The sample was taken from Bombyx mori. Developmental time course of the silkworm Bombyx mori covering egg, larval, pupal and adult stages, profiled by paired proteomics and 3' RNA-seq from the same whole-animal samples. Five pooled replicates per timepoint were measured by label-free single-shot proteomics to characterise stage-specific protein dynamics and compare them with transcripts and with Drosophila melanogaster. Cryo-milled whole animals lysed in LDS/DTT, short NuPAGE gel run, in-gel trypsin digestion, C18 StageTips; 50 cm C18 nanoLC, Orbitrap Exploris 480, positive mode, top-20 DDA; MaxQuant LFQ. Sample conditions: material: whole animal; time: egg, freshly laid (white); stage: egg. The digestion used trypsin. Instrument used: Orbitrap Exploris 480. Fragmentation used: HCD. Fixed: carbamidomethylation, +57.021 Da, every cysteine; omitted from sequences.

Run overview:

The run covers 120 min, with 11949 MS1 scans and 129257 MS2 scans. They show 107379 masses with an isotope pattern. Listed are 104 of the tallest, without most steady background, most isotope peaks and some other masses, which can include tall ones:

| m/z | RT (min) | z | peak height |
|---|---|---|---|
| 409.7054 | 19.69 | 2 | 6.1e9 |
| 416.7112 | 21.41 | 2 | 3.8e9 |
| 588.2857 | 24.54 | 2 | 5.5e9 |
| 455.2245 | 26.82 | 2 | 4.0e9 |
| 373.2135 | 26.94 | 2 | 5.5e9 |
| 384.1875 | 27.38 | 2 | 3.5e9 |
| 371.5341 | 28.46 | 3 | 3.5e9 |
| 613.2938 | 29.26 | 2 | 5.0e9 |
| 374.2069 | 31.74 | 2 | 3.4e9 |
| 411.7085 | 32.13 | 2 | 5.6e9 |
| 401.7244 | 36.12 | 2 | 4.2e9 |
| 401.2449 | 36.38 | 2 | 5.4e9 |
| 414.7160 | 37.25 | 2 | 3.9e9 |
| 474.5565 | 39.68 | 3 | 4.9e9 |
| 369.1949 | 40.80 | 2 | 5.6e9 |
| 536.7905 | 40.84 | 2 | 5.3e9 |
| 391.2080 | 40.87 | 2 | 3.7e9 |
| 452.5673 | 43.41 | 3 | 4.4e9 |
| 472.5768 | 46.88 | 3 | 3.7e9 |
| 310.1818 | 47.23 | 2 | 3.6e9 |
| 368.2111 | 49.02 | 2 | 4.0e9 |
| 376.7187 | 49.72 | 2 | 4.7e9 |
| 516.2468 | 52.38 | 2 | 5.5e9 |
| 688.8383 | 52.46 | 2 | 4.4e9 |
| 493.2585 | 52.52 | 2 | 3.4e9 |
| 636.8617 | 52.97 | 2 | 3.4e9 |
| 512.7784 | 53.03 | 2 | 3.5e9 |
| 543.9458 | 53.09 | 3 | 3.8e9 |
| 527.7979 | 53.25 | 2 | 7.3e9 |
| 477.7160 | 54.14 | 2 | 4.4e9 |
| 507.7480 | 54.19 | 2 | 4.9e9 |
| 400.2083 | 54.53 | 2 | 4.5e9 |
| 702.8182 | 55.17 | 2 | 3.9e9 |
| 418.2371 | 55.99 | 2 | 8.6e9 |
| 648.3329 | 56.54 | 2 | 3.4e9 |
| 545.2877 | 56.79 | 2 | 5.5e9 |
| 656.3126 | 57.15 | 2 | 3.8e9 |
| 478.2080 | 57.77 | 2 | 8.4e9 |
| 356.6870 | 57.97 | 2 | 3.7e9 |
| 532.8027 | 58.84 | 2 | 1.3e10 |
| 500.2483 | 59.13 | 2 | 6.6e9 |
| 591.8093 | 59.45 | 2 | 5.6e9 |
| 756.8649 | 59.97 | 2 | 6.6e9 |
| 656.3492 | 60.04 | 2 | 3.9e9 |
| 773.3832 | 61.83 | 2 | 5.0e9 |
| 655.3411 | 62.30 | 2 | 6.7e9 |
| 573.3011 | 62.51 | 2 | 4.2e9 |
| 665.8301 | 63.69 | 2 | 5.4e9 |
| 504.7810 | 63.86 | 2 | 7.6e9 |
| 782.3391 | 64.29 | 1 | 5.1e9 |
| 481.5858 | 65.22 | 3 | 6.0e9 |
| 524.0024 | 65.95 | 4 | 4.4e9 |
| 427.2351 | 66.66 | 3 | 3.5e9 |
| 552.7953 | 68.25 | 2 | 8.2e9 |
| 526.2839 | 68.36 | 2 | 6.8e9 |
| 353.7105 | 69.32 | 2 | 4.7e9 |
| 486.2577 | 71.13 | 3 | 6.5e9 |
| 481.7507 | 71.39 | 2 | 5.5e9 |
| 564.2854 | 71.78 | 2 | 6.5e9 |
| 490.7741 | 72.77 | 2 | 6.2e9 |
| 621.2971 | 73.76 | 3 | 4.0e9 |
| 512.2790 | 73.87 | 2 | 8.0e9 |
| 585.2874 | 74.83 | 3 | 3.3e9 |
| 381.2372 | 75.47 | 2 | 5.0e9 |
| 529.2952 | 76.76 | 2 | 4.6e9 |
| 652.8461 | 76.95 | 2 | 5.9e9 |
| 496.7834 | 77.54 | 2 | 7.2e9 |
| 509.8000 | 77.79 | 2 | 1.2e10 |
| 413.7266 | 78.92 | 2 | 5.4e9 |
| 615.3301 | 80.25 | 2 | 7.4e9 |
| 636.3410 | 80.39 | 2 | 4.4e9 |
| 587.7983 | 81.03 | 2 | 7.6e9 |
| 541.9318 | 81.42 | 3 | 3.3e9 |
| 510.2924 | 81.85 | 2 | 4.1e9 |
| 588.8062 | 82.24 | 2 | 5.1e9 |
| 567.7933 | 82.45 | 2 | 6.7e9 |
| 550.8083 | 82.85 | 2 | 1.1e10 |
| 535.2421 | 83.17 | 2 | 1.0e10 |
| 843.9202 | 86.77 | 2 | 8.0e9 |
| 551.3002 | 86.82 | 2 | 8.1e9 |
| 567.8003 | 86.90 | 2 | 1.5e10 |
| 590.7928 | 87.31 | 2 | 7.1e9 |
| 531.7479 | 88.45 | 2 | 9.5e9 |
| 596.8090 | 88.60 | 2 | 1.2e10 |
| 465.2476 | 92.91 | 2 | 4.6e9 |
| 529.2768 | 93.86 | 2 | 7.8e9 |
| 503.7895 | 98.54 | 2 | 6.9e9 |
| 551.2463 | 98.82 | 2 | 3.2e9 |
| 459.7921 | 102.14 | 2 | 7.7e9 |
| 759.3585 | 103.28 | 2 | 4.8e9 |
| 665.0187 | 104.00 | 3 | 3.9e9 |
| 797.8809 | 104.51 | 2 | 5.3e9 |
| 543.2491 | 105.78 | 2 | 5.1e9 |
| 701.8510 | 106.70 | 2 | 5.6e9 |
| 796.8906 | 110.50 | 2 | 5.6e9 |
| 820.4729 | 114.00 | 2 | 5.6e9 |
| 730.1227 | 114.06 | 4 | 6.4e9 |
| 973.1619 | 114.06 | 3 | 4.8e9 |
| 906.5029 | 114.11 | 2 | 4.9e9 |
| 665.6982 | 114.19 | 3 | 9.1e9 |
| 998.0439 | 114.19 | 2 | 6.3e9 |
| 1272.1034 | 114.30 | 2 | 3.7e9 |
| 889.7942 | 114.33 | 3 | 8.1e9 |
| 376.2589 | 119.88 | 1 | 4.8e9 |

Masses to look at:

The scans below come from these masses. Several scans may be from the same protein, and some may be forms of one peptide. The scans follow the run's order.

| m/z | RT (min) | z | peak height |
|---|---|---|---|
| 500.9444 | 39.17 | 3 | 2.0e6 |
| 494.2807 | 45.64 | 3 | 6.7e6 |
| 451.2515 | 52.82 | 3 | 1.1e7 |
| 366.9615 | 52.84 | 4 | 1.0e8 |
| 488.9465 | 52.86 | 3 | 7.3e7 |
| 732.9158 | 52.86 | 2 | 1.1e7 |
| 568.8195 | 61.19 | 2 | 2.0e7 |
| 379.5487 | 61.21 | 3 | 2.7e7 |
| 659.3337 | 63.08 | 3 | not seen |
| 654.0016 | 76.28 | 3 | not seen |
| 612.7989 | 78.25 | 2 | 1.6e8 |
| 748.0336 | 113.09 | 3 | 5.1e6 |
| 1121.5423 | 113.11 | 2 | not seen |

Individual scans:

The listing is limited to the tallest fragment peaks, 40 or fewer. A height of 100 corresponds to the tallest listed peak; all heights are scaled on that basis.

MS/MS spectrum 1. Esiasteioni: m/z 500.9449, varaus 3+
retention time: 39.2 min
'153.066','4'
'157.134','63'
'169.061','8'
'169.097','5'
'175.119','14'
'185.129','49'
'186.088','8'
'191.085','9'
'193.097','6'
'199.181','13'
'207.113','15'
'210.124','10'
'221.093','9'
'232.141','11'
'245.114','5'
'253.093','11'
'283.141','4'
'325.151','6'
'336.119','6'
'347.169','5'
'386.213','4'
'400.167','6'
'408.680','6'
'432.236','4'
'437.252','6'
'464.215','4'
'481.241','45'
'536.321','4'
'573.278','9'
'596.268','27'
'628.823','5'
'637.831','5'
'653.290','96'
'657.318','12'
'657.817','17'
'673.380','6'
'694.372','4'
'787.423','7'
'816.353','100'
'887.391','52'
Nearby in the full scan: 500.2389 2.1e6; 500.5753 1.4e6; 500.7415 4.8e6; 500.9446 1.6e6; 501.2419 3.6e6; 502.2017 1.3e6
Ion assignments:
175.119,y1 +R
437.252,y3 +VY
536.321,y4 +V
673.380,y5 +H
787.423,y6 +N
637.831,y10(2+)
694.372,y11(2+) +L
628.823,y10-18(2+)
199.181,a2
Suggested sequence: ILETEKNHVVYR
Reliability: fairly high, 90%
Could also be: none in contention
Source protein: 6-pyruvoyl tetrahydrobiopterin synthase (692791, Q2F6C9)

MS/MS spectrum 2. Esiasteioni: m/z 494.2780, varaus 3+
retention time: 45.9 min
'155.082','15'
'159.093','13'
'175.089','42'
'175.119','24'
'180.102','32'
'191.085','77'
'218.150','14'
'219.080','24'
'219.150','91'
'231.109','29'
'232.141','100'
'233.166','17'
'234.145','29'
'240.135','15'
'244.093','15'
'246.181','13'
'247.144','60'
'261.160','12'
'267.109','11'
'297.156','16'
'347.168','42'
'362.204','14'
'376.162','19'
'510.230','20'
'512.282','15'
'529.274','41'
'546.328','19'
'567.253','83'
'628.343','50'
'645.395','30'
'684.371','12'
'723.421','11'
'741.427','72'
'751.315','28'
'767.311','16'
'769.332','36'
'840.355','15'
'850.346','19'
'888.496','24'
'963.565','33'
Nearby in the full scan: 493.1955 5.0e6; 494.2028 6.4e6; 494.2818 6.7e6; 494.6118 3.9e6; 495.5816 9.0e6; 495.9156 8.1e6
Ion assignments:
246.181,y2 +VK
512.282,y4 +HE
963.565,y8
546.328,y9(2+) +K
684.371,y11(2+) +M(ox)E
Suggested sequence: IM(ox)EKPQLLHEVK
Reliability: fairly high, 90%
Could also be: none in contention
Source protein: 6-pyruvoyl tetrahydrobiopterin synthase (692791, Q2F6C9)

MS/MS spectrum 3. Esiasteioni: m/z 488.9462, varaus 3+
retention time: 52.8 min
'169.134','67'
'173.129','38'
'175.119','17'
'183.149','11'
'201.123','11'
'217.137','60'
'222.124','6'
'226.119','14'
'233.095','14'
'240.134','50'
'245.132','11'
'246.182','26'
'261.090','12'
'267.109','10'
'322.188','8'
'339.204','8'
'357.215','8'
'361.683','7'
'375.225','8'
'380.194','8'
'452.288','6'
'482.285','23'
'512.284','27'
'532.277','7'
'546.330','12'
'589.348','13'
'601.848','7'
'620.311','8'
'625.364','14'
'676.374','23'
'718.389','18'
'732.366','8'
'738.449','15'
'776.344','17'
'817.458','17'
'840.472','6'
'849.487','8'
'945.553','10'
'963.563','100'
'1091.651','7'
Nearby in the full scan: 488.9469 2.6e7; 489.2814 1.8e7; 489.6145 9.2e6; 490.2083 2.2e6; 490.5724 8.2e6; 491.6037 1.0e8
Compared with scan 2, this peptide measures about 16.00 Da lighter. The peaks in common include scan 2's y2, y4, y8 and y9(2+). Moved by the same mass, divided by the ion's charge: that scan's y11(2+) to 676.374.
Ion assignments:
246.182,y2 +VK
375.225,y3 +E
512.284,y4 +H
625.364,y5 +L
738.449,y6 +L
963.563,y8 +PQ
482.285,y8(2+)
1091.651,y9 +K
546.330,y9(2+)
676.374,y11(2+) +ME
245.132,b2 +IM
840.472,b7
357.215,y3-18
849.487,y7-17
945.553,y8-18
601.848,y10-18(2+)
217.137,a2
226.119,internal-PQ
233.095,internal-ME-28
261.090,internal-ME
267.109,internal-HE
339.204,internal-PQL
380.194,internal-LHE
452.288,internal-PQLL
589.348,internal-PQLLH
718.389,internal-PQLLHE
Suggested sequence: IMEKPQLLHEVK
Reliability: high, 99%
Could also be: none in contention
Source protein: 6-pyruvoyl tetrahydrobiopterin synthase (692791, Q2F6C9)

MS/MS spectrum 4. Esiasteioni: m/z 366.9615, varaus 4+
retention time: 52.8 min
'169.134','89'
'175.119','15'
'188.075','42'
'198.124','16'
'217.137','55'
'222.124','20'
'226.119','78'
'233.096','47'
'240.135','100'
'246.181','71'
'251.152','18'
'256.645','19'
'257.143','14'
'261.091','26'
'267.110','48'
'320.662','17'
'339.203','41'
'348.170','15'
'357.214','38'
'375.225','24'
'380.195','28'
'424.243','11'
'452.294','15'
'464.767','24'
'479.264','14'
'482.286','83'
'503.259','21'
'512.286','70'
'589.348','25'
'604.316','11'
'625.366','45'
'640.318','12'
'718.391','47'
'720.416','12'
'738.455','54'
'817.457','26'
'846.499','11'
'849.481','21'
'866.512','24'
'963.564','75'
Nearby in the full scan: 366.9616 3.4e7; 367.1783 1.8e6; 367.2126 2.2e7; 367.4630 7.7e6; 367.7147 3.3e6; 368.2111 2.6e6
The same neutral mass as scan 3, in a different charge state and at about the same time. Shared peaks include scan 3's y2, y3, y4, y5, y6, y8 and y8(2+).
Ion assignments:
246.181,y2 +VK
375.225,y3 +E
512.286,y4 +H
256.645,y4(2+)
625.366,y5 +L
738.455,y6 +L
866.512,y7 +Q
963.564,y8 +P
482.286,y8(2+)
357.214,y3-18
849.481,y7-17
217.137,a2
198.124,internal-PQ-28
226.119,internal-PQ
233.096,internal-ME-28
251.152,internal-LH
261.091,internal-ME
267.110,internal-HE
339.203,internal-PQL
380.195,internal-LHE
479.264,internal-LHEV
589.348,internal-PQLLH
718.391,internal-PQLLHE
Suggested sequence: IMEKPQLLHEVK
Reliability: high, 99%
Could also be: none in contention
Source protein: 6-pyruvoyl tetrahydrobiopterin synthase (692791, Q2F6C9)

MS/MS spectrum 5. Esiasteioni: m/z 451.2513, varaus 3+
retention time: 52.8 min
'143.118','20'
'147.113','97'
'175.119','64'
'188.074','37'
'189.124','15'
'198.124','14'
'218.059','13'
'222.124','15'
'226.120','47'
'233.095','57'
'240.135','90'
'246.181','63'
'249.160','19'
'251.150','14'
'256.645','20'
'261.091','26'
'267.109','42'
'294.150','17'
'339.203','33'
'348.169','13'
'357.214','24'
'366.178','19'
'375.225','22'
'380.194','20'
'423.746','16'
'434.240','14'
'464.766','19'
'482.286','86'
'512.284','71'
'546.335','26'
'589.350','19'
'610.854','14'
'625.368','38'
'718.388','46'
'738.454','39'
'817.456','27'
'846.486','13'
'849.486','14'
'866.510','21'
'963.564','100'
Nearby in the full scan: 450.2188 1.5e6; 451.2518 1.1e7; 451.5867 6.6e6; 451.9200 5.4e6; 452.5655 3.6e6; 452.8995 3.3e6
Relative to scan 3, the neutral mass is about 113.08 Da lighter. The two peak together, so the shorter may have broken off the longer in the ion source. The peaks in common include that scan's y2, y3, y4, y5, y6, y8, y8(2+) and y9(2+).
Ion assignments:
147.113,y1 +K
246.181,y2 +V
375.225,y3 +E
512.284,y4 +H
256.645,y4(2+)
625.368,y5 +L
738.454,y6 +L
866.510,y7 +Q
963.564,y8 +P
482.286,y8(2+)
546.335,y9(2+) +K
610.854,y10(2+) +E
261.091,b2 +ME
357.214,y3-18
849.486,y7-17
233.095,a2
198.124,internal-PQ-28
226.120,internal-PQ
251.150,internal-LH
267.109,internal-HE
339.203,internal-PQL
348.169,internal-HEV-18
366.178,internal-HEV
380.194,internal-LHE
589.350,internal-PQLLH
718.388,internal-PQLLHE
Suggested sequence: MEKPQLLHEVK
Reliability: high, 99%
Could also be: none in contention
Source protein: 6-pyruvoyl tetrahydrobiopterin synthase (692791, Q2F6C9)

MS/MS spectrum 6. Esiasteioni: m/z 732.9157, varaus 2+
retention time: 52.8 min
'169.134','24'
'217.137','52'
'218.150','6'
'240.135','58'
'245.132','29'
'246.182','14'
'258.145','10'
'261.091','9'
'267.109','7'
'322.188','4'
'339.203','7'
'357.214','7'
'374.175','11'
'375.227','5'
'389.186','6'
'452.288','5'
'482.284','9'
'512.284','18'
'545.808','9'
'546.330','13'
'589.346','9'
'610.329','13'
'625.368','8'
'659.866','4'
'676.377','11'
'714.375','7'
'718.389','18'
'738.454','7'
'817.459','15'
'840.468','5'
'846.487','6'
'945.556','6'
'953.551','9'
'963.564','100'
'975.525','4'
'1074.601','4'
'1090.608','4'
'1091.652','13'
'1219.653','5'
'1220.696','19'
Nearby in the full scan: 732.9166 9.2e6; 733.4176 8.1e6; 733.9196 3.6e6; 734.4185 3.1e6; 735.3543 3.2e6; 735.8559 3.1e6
Same neutral mass as scan 4, in a different charge state and at about the same time. The peaks in common include scan 4's y2, y3, y4, y5, y6, y8 and y8(2+).
Ion assignments:
246.182,y2 +VK
375.227,y3 +E
512.284,y4 +H
625.368,y5 +L
738.454,y6 +L
963.564,y8 +PQ
482.284,y8(2+)
1091.652,y9 +K
546.330,y9(2+)
1220.696,y10 +E
676.377,y11(2+) +M
245.132,b2 +IM
374.175,b3 +E
840.468,b7
953.551,b8 +L
1090.608,b9 +H
545.808,b9(2+)
1219.653,b10 +E
610.329,b10(2+)
659.866,b11(2+) +V
357.214,y3-18
945.556,y8-18
217.137,a2
240.135,internal-EK-18
258.145,internal-EK
261.091,internal-ME
267.109,internal-HE
339.203,internal-PQL
389.186,internal-MEK
452.288,internal-PQLL
589.346,internal-PQLLH
718.389,internal-PQLLHE
Suggested sequence: IMEKPQLLHEVK
Reliability: high, 99%
Could also be: none in contention
Source protein: 6-pyruvoyl tetrahydrobiopterin synthase (692791, Q2F6C9)

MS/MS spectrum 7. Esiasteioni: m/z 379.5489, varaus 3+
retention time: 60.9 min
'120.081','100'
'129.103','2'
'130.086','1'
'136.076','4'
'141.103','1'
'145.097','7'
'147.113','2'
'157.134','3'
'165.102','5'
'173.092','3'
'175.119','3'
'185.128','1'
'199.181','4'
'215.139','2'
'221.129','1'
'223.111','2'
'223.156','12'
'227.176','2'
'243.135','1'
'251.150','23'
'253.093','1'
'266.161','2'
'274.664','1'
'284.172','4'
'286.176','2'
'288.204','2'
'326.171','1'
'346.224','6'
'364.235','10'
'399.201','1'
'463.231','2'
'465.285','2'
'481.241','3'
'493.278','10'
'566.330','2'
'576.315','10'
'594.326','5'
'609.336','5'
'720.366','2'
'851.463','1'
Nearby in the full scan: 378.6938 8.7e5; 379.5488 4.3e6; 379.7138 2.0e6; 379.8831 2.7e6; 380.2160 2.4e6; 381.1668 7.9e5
Ion assignments:
147.113,y1 +K
284.172,y2 +H
399.201,y3 +D
609.336,y5 +PL
851.463,y7 +LE
173.092,b2 +TA
286.176,b3 +I
129.103,y1-18
130.086,y1-17
266.161,y2-18
720.366,y6-18
145.097,a2
Suggested sequence: TAILEPLDHK
Reliability: fairly high, 90%
Could also be: none in contention
Source protein: 6-pyruvoyl tetrahydrobiopterin synthase (692791, Q2F6C9)

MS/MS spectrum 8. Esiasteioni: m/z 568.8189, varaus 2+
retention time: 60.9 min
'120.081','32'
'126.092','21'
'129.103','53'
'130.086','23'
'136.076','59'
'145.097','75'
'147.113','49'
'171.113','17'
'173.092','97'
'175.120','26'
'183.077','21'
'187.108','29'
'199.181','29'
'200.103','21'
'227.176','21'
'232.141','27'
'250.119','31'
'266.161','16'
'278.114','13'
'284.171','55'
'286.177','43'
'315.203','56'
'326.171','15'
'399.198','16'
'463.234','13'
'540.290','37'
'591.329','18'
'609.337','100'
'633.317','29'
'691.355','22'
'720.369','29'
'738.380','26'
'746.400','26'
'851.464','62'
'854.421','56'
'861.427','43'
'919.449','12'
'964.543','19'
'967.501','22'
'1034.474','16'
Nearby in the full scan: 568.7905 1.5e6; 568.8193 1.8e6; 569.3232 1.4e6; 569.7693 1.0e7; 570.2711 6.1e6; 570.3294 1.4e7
Same neutral mass as scan 7, at another charge and at about the same time. The peaks in common include scan 7's b2, b3, y1, y2, y3, y5 and y7.
Ion assignments:
147.113,y1 +K
284.171,y2 +H
399.198,y3 +D
609.337,y5 +PL
738.380,y6 +E
851.464,y7 +L
964.543,y8 +I
173.092,b2 +TA
286.177,b3 +I
129.103,y1-18
130.086,y1-17
266.161,y2-18
591.329,y5-18
720.369,y6-18
145.097,a2
199.181,internal-IL-28
227.176,internal-IL
326.171,internal-PLD
463.234,internal-PLDH
Suggested sequence: TAILEPLDHK
Reliability: high, 99%
Could also be: none in contention
Source protein: 6-pyruvoyl tetrahydrobiopterin synthase (692791, Q2F6C9)

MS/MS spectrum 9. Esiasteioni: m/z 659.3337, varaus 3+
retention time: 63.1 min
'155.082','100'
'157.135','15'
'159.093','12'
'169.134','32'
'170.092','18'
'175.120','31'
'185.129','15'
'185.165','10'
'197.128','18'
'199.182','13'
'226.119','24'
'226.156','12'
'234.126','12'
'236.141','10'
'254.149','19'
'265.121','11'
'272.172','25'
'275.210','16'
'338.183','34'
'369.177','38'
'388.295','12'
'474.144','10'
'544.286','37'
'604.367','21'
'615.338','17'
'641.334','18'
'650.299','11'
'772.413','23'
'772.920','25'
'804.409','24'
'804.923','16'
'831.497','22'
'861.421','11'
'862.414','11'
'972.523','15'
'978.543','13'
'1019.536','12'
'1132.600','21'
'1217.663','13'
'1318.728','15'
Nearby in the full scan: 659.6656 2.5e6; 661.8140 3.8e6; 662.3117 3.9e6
Ion assignments:
275.210,y2 +KK
388.295,y3 +L
604.367,y5 +TD
831.497,y7 +NI
978.543,y8 +M(ox)
641.334,y11(2+) +GM(ox)V
804.409,y14(2+) +PQT
155.082,b2 +GP
254.149,b3 +V
369.177,b4 +D
1217.663,y11-64
772.413,y14-64(2+)
236.141,b3-18
226.156,a3
772.920,y14-64(2+) isotope
Suggested sequence: GPVDPQTGM(ox)VM(ox)NITDLKK
Reliability: high, 99%
Could also be: none in contention
Source protein: 6-pyruvoyl tetrahydrobiopterin synthase (692791, Q2F6C9)

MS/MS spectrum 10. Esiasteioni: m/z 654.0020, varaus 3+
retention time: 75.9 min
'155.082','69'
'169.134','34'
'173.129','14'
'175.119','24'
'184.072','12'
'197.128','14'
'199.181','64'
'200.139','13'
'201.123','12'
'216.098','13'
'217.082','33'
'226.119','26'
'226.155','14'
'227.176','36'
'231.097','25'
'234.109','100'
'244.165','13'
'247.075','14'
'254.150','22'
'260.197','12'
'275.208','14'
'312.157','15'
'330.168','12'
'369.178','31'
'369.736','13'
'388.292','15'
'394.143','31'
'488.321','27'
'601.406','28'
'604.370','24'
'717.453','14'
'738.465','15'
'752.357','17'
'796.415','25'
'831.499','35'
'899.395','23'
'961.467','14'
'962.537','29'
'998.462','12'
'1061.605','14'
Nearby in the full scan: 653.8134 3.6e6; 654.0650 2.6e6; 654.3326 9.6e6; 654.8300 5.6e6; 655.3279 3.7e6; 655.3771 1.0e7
Compared with scan 9, the neutral mass is about 16.00 Da lighter. The peaks in common include scan 9's b2, b3, b4, y2, y3, y5 and y7. Moved by the same mass, divided by the ion's charge: scan 9's y8 to 962.537, y14(2+) to 796.415.
Ion assignments:
275.208,y2 +KK
388.292,y3 +L
604.370,y5 +TD
717.453,y6 +I
831.499,y7 +N
962.537,y8 +M
1061.605,y9 +V
796.415,y14(2+)
155.082,b2 +GP
254.150,b3 +V
369.178,b4 +D
752.357,b8
899.395,b9 +M(ox)
998.462,b10 +V
226.155,a3
312.157,internal-PVD
330.168,internal-ITD
Suggested sequence: GPVDPQTGM(ox)VMNITDLKK
Reliability: high, 99%
Could also be: none in contention
Source protein: 6-pyruvoyl tetrahydrobiopterin synthase (692791, Q2F6C9)

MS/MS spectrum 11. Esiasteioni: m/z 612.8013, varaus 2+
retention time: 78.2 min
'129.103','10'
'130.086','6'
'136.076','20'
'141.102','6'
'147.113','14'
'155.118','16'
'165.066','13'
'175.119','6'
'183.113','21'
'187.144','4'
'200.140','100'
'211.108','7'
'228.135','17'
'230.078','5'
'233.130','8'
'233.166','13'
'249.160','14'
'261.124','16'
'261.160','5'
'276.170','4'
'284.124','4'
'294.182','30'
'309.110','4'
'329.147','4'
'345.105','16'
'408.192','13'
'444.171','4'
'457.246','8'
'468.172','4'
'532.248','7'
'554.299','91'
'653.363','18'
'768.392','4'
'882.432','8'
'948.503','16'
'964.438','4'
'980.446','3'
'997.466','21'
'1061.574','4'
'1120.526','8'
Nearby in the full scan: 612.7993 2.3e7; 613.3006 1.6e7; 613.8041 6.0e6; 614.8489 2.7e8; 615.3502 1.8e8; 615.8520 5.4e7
Ion assignments:
147.113,y1 +K
294.182,y2 +F
457.246,y3 +Y
554.299,y4 +P
653.363,y5 +V
768.392,y6 +D
882.432,y7 +N
997.466,y8 +D
228.135,b2 +NL
129.103,y1-18
130.086,y1-17
276.170,y2-18
980.446,y8-17
211.108,b2-17
200.140,a2
230.078,internal-DN
233.130,internal-PY-28
261.124,internal-PY
329.147,internal-NDV
345.105,internal-DND
408.192,internal-PYF
444.171,internal-DNDV
136.076,imm Y
Suggested sequence: NLDNDVPYFK
Reliability: high, 99%
Could also be: none in contention
Source protein: 6-pyruvoyl tetrahydrobiopterin synthase (692791, Q2F6C9)

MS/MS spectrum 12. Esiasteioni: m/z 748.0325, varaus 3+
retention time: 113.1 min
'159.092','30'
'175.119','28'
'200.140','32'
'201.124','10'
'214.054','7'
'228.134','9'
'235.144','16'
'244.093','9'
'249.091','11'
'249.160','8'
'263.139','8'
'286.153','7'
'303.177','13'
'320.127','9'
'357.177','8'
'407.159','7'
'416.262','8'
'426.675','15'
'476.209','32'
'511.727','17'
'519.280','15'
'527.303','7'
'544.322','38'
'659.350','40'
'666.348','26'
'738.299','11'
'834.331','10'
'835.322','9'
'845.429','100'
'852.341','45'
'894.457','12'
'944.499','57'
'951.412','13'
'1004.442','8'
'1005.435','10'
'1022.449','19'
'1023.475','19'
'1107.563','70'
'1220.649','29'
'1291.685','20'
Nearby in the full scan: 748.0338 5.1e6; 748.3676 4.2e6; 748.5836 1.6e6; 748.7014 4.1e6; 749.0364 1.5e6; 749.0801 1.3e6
Ion assignments:
175.119,y1 +R
303.177,y2 +Q
416.262,y3 +L
544.322,y4 +Q
659.350,y5 +D
845.429,y6 +W
944.499,y7 +V
1107.563,y8 +Y
1220.649,y9 +I
1291.685,y10 +A
249.091,b2 +TM(ox)
320.127,b3 +A
407.159,b4 +S
738.299,b7 +TTE
852.341,b8 +N
951.412,b9 +V
1022.449,b10 +A
286.153,y2-17
834.331,b8-18
835.322,b8-17
1004.442,b10-18
235.144,internal-YV-28
244.093,internal-EN
263.139,internal-YV
357.177,internal-DQL
159.092,imm W
Suggested sequence: TM(ox)ASTTENVAIYVWDQLQR
Reliability: high, 99%
Could also be: none in contention
Source protein: 6-pyruvoyl tetrahydrobiopterin synthase (692791, Q2F6C9)

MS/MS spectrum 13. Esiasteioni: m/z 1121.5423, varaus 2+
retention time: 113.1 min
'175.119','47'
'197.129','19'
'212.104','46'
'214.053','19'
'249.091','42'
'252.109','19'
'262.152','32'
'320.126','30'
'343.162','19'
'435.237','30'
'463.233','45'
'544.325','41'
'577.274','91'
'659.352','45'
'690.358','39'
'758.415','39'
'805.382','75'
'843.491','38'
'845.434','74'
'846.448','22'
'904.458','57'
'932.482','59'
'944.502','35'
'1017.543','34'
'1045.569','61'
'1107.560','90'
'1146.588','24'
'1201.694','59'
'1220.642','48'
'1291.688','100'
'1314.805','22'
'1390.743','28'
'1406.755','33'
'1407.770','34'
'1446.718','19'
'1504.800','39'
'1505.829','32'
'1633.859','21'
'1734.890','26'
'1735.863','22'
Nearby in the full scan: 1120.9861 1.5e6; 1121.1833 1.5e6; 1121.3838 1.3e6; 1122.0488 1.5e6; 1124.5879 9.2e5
The same neutral mass as scan 12, in a different charge state and at about the same time. Shared peaks include that scan's y1, y4, y5, y6, y7, y8, y9 and y10.
Ion assignments:
175.119,y1 +R
544.325,y4 +QLQ
659.352,y5 +D
845.434,y6 +W
944.502,y7 +V
1107.560,y8 +Y
1220.642,y9 +I
1291.688,y10 +A
1390.743,y11 +V
1504.800,y12 +N
1633.859,y13 +E
1734.890,y14 +T
249.091,b2 +TM(ox)
320.126,b3 +A
343.162,b4-64
Suggested sequence: TM(ox)ASTTENVAIYVWDQLQR
Reliability: high, 99%
Could also be: none in contention
Source protein: 6-pyruvoyl tetrahydrobiopterin synthase (692791, Q2F6C9)

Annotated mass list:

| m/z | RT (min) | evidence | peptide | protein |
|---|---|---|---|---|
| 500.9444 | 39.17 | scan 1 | ILETEKNHVVYR | 6-pyruvoyl tetrahydrobiopterin synthase (Q2F6C9) |
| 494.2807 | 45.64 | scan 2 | IM(ox)EKPQLLHEVK | 6-pyruvoyl tetrahydrobiopterin synthase (Q2F6C9) |
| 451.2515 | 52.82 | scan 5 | MEKPQLLHEVK | 6-pyruvoyl tetrahydrobiopterin synthase (Q2F6C9) |
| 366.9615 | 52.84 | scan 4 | IMEKPQLLHEVK | 6-pyruvoyl tetrahydrobiopterin synthase (Q2F6C9) |
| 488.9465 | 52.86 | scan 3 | IMEKPQLLHEVK | 6-pyruvoyl tetrahydrobiopterin synthase (Q2F6C9) |
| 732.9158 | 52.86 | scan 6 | IMEKPQLLHEVK | 6-pyruvoyl tetrahydrobiopterin synthase (Q2F6C9) |
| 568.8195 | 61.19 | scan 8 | TAILEPLDHK | 6-pyruvoyl tetrahydrobiopterin synthase (Q2F6C9) |
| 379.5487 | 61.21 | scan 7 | TAILEPLDHK | 6-pyruvoyl tetrahydrobiopterin synthase (Q2F6C9) |
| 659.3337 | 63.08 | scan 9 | GPVDPQTGM(ox)VM(ox)NITDLKK | 6-pyruvoyl tetrahydrobiopterin synthase (Q2F6C9) |
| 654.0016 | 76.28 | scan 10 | GPVDPQTGM(ox)VMNITDLKK | 6-pyruvoyl tetrahydrobiopterin synthase (Q2F6C9) |
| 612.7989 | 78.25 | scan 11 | NLDNDVPYFK | 6-pyruvoyl tetrahydrobiopterin synthase (Q2F6C9) |
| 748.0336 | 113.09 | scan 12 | TM(ox)ASTTENVAIYVWDQLQR | 6-pyruvoyl tetrahydrobiopterin synthase (Q2F6C9) |
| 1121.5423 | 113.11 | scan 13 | TM(ox)ASTTENVAIYVWDQLQR | 6-pyruvoyl tetrahydrobiopterin synthase (Q2F6C9) |

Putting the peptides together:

- Scans 1, 2, 3, 4, 5, 6, 7, 8, 9, 10, 11, 12 and 13: 7 peptides of 6-pyruvoyl tetrahydrobiopterin synthase (692791, Q2F6C9). These scans cover residues 56-73 and 77-139 of its 167 residues.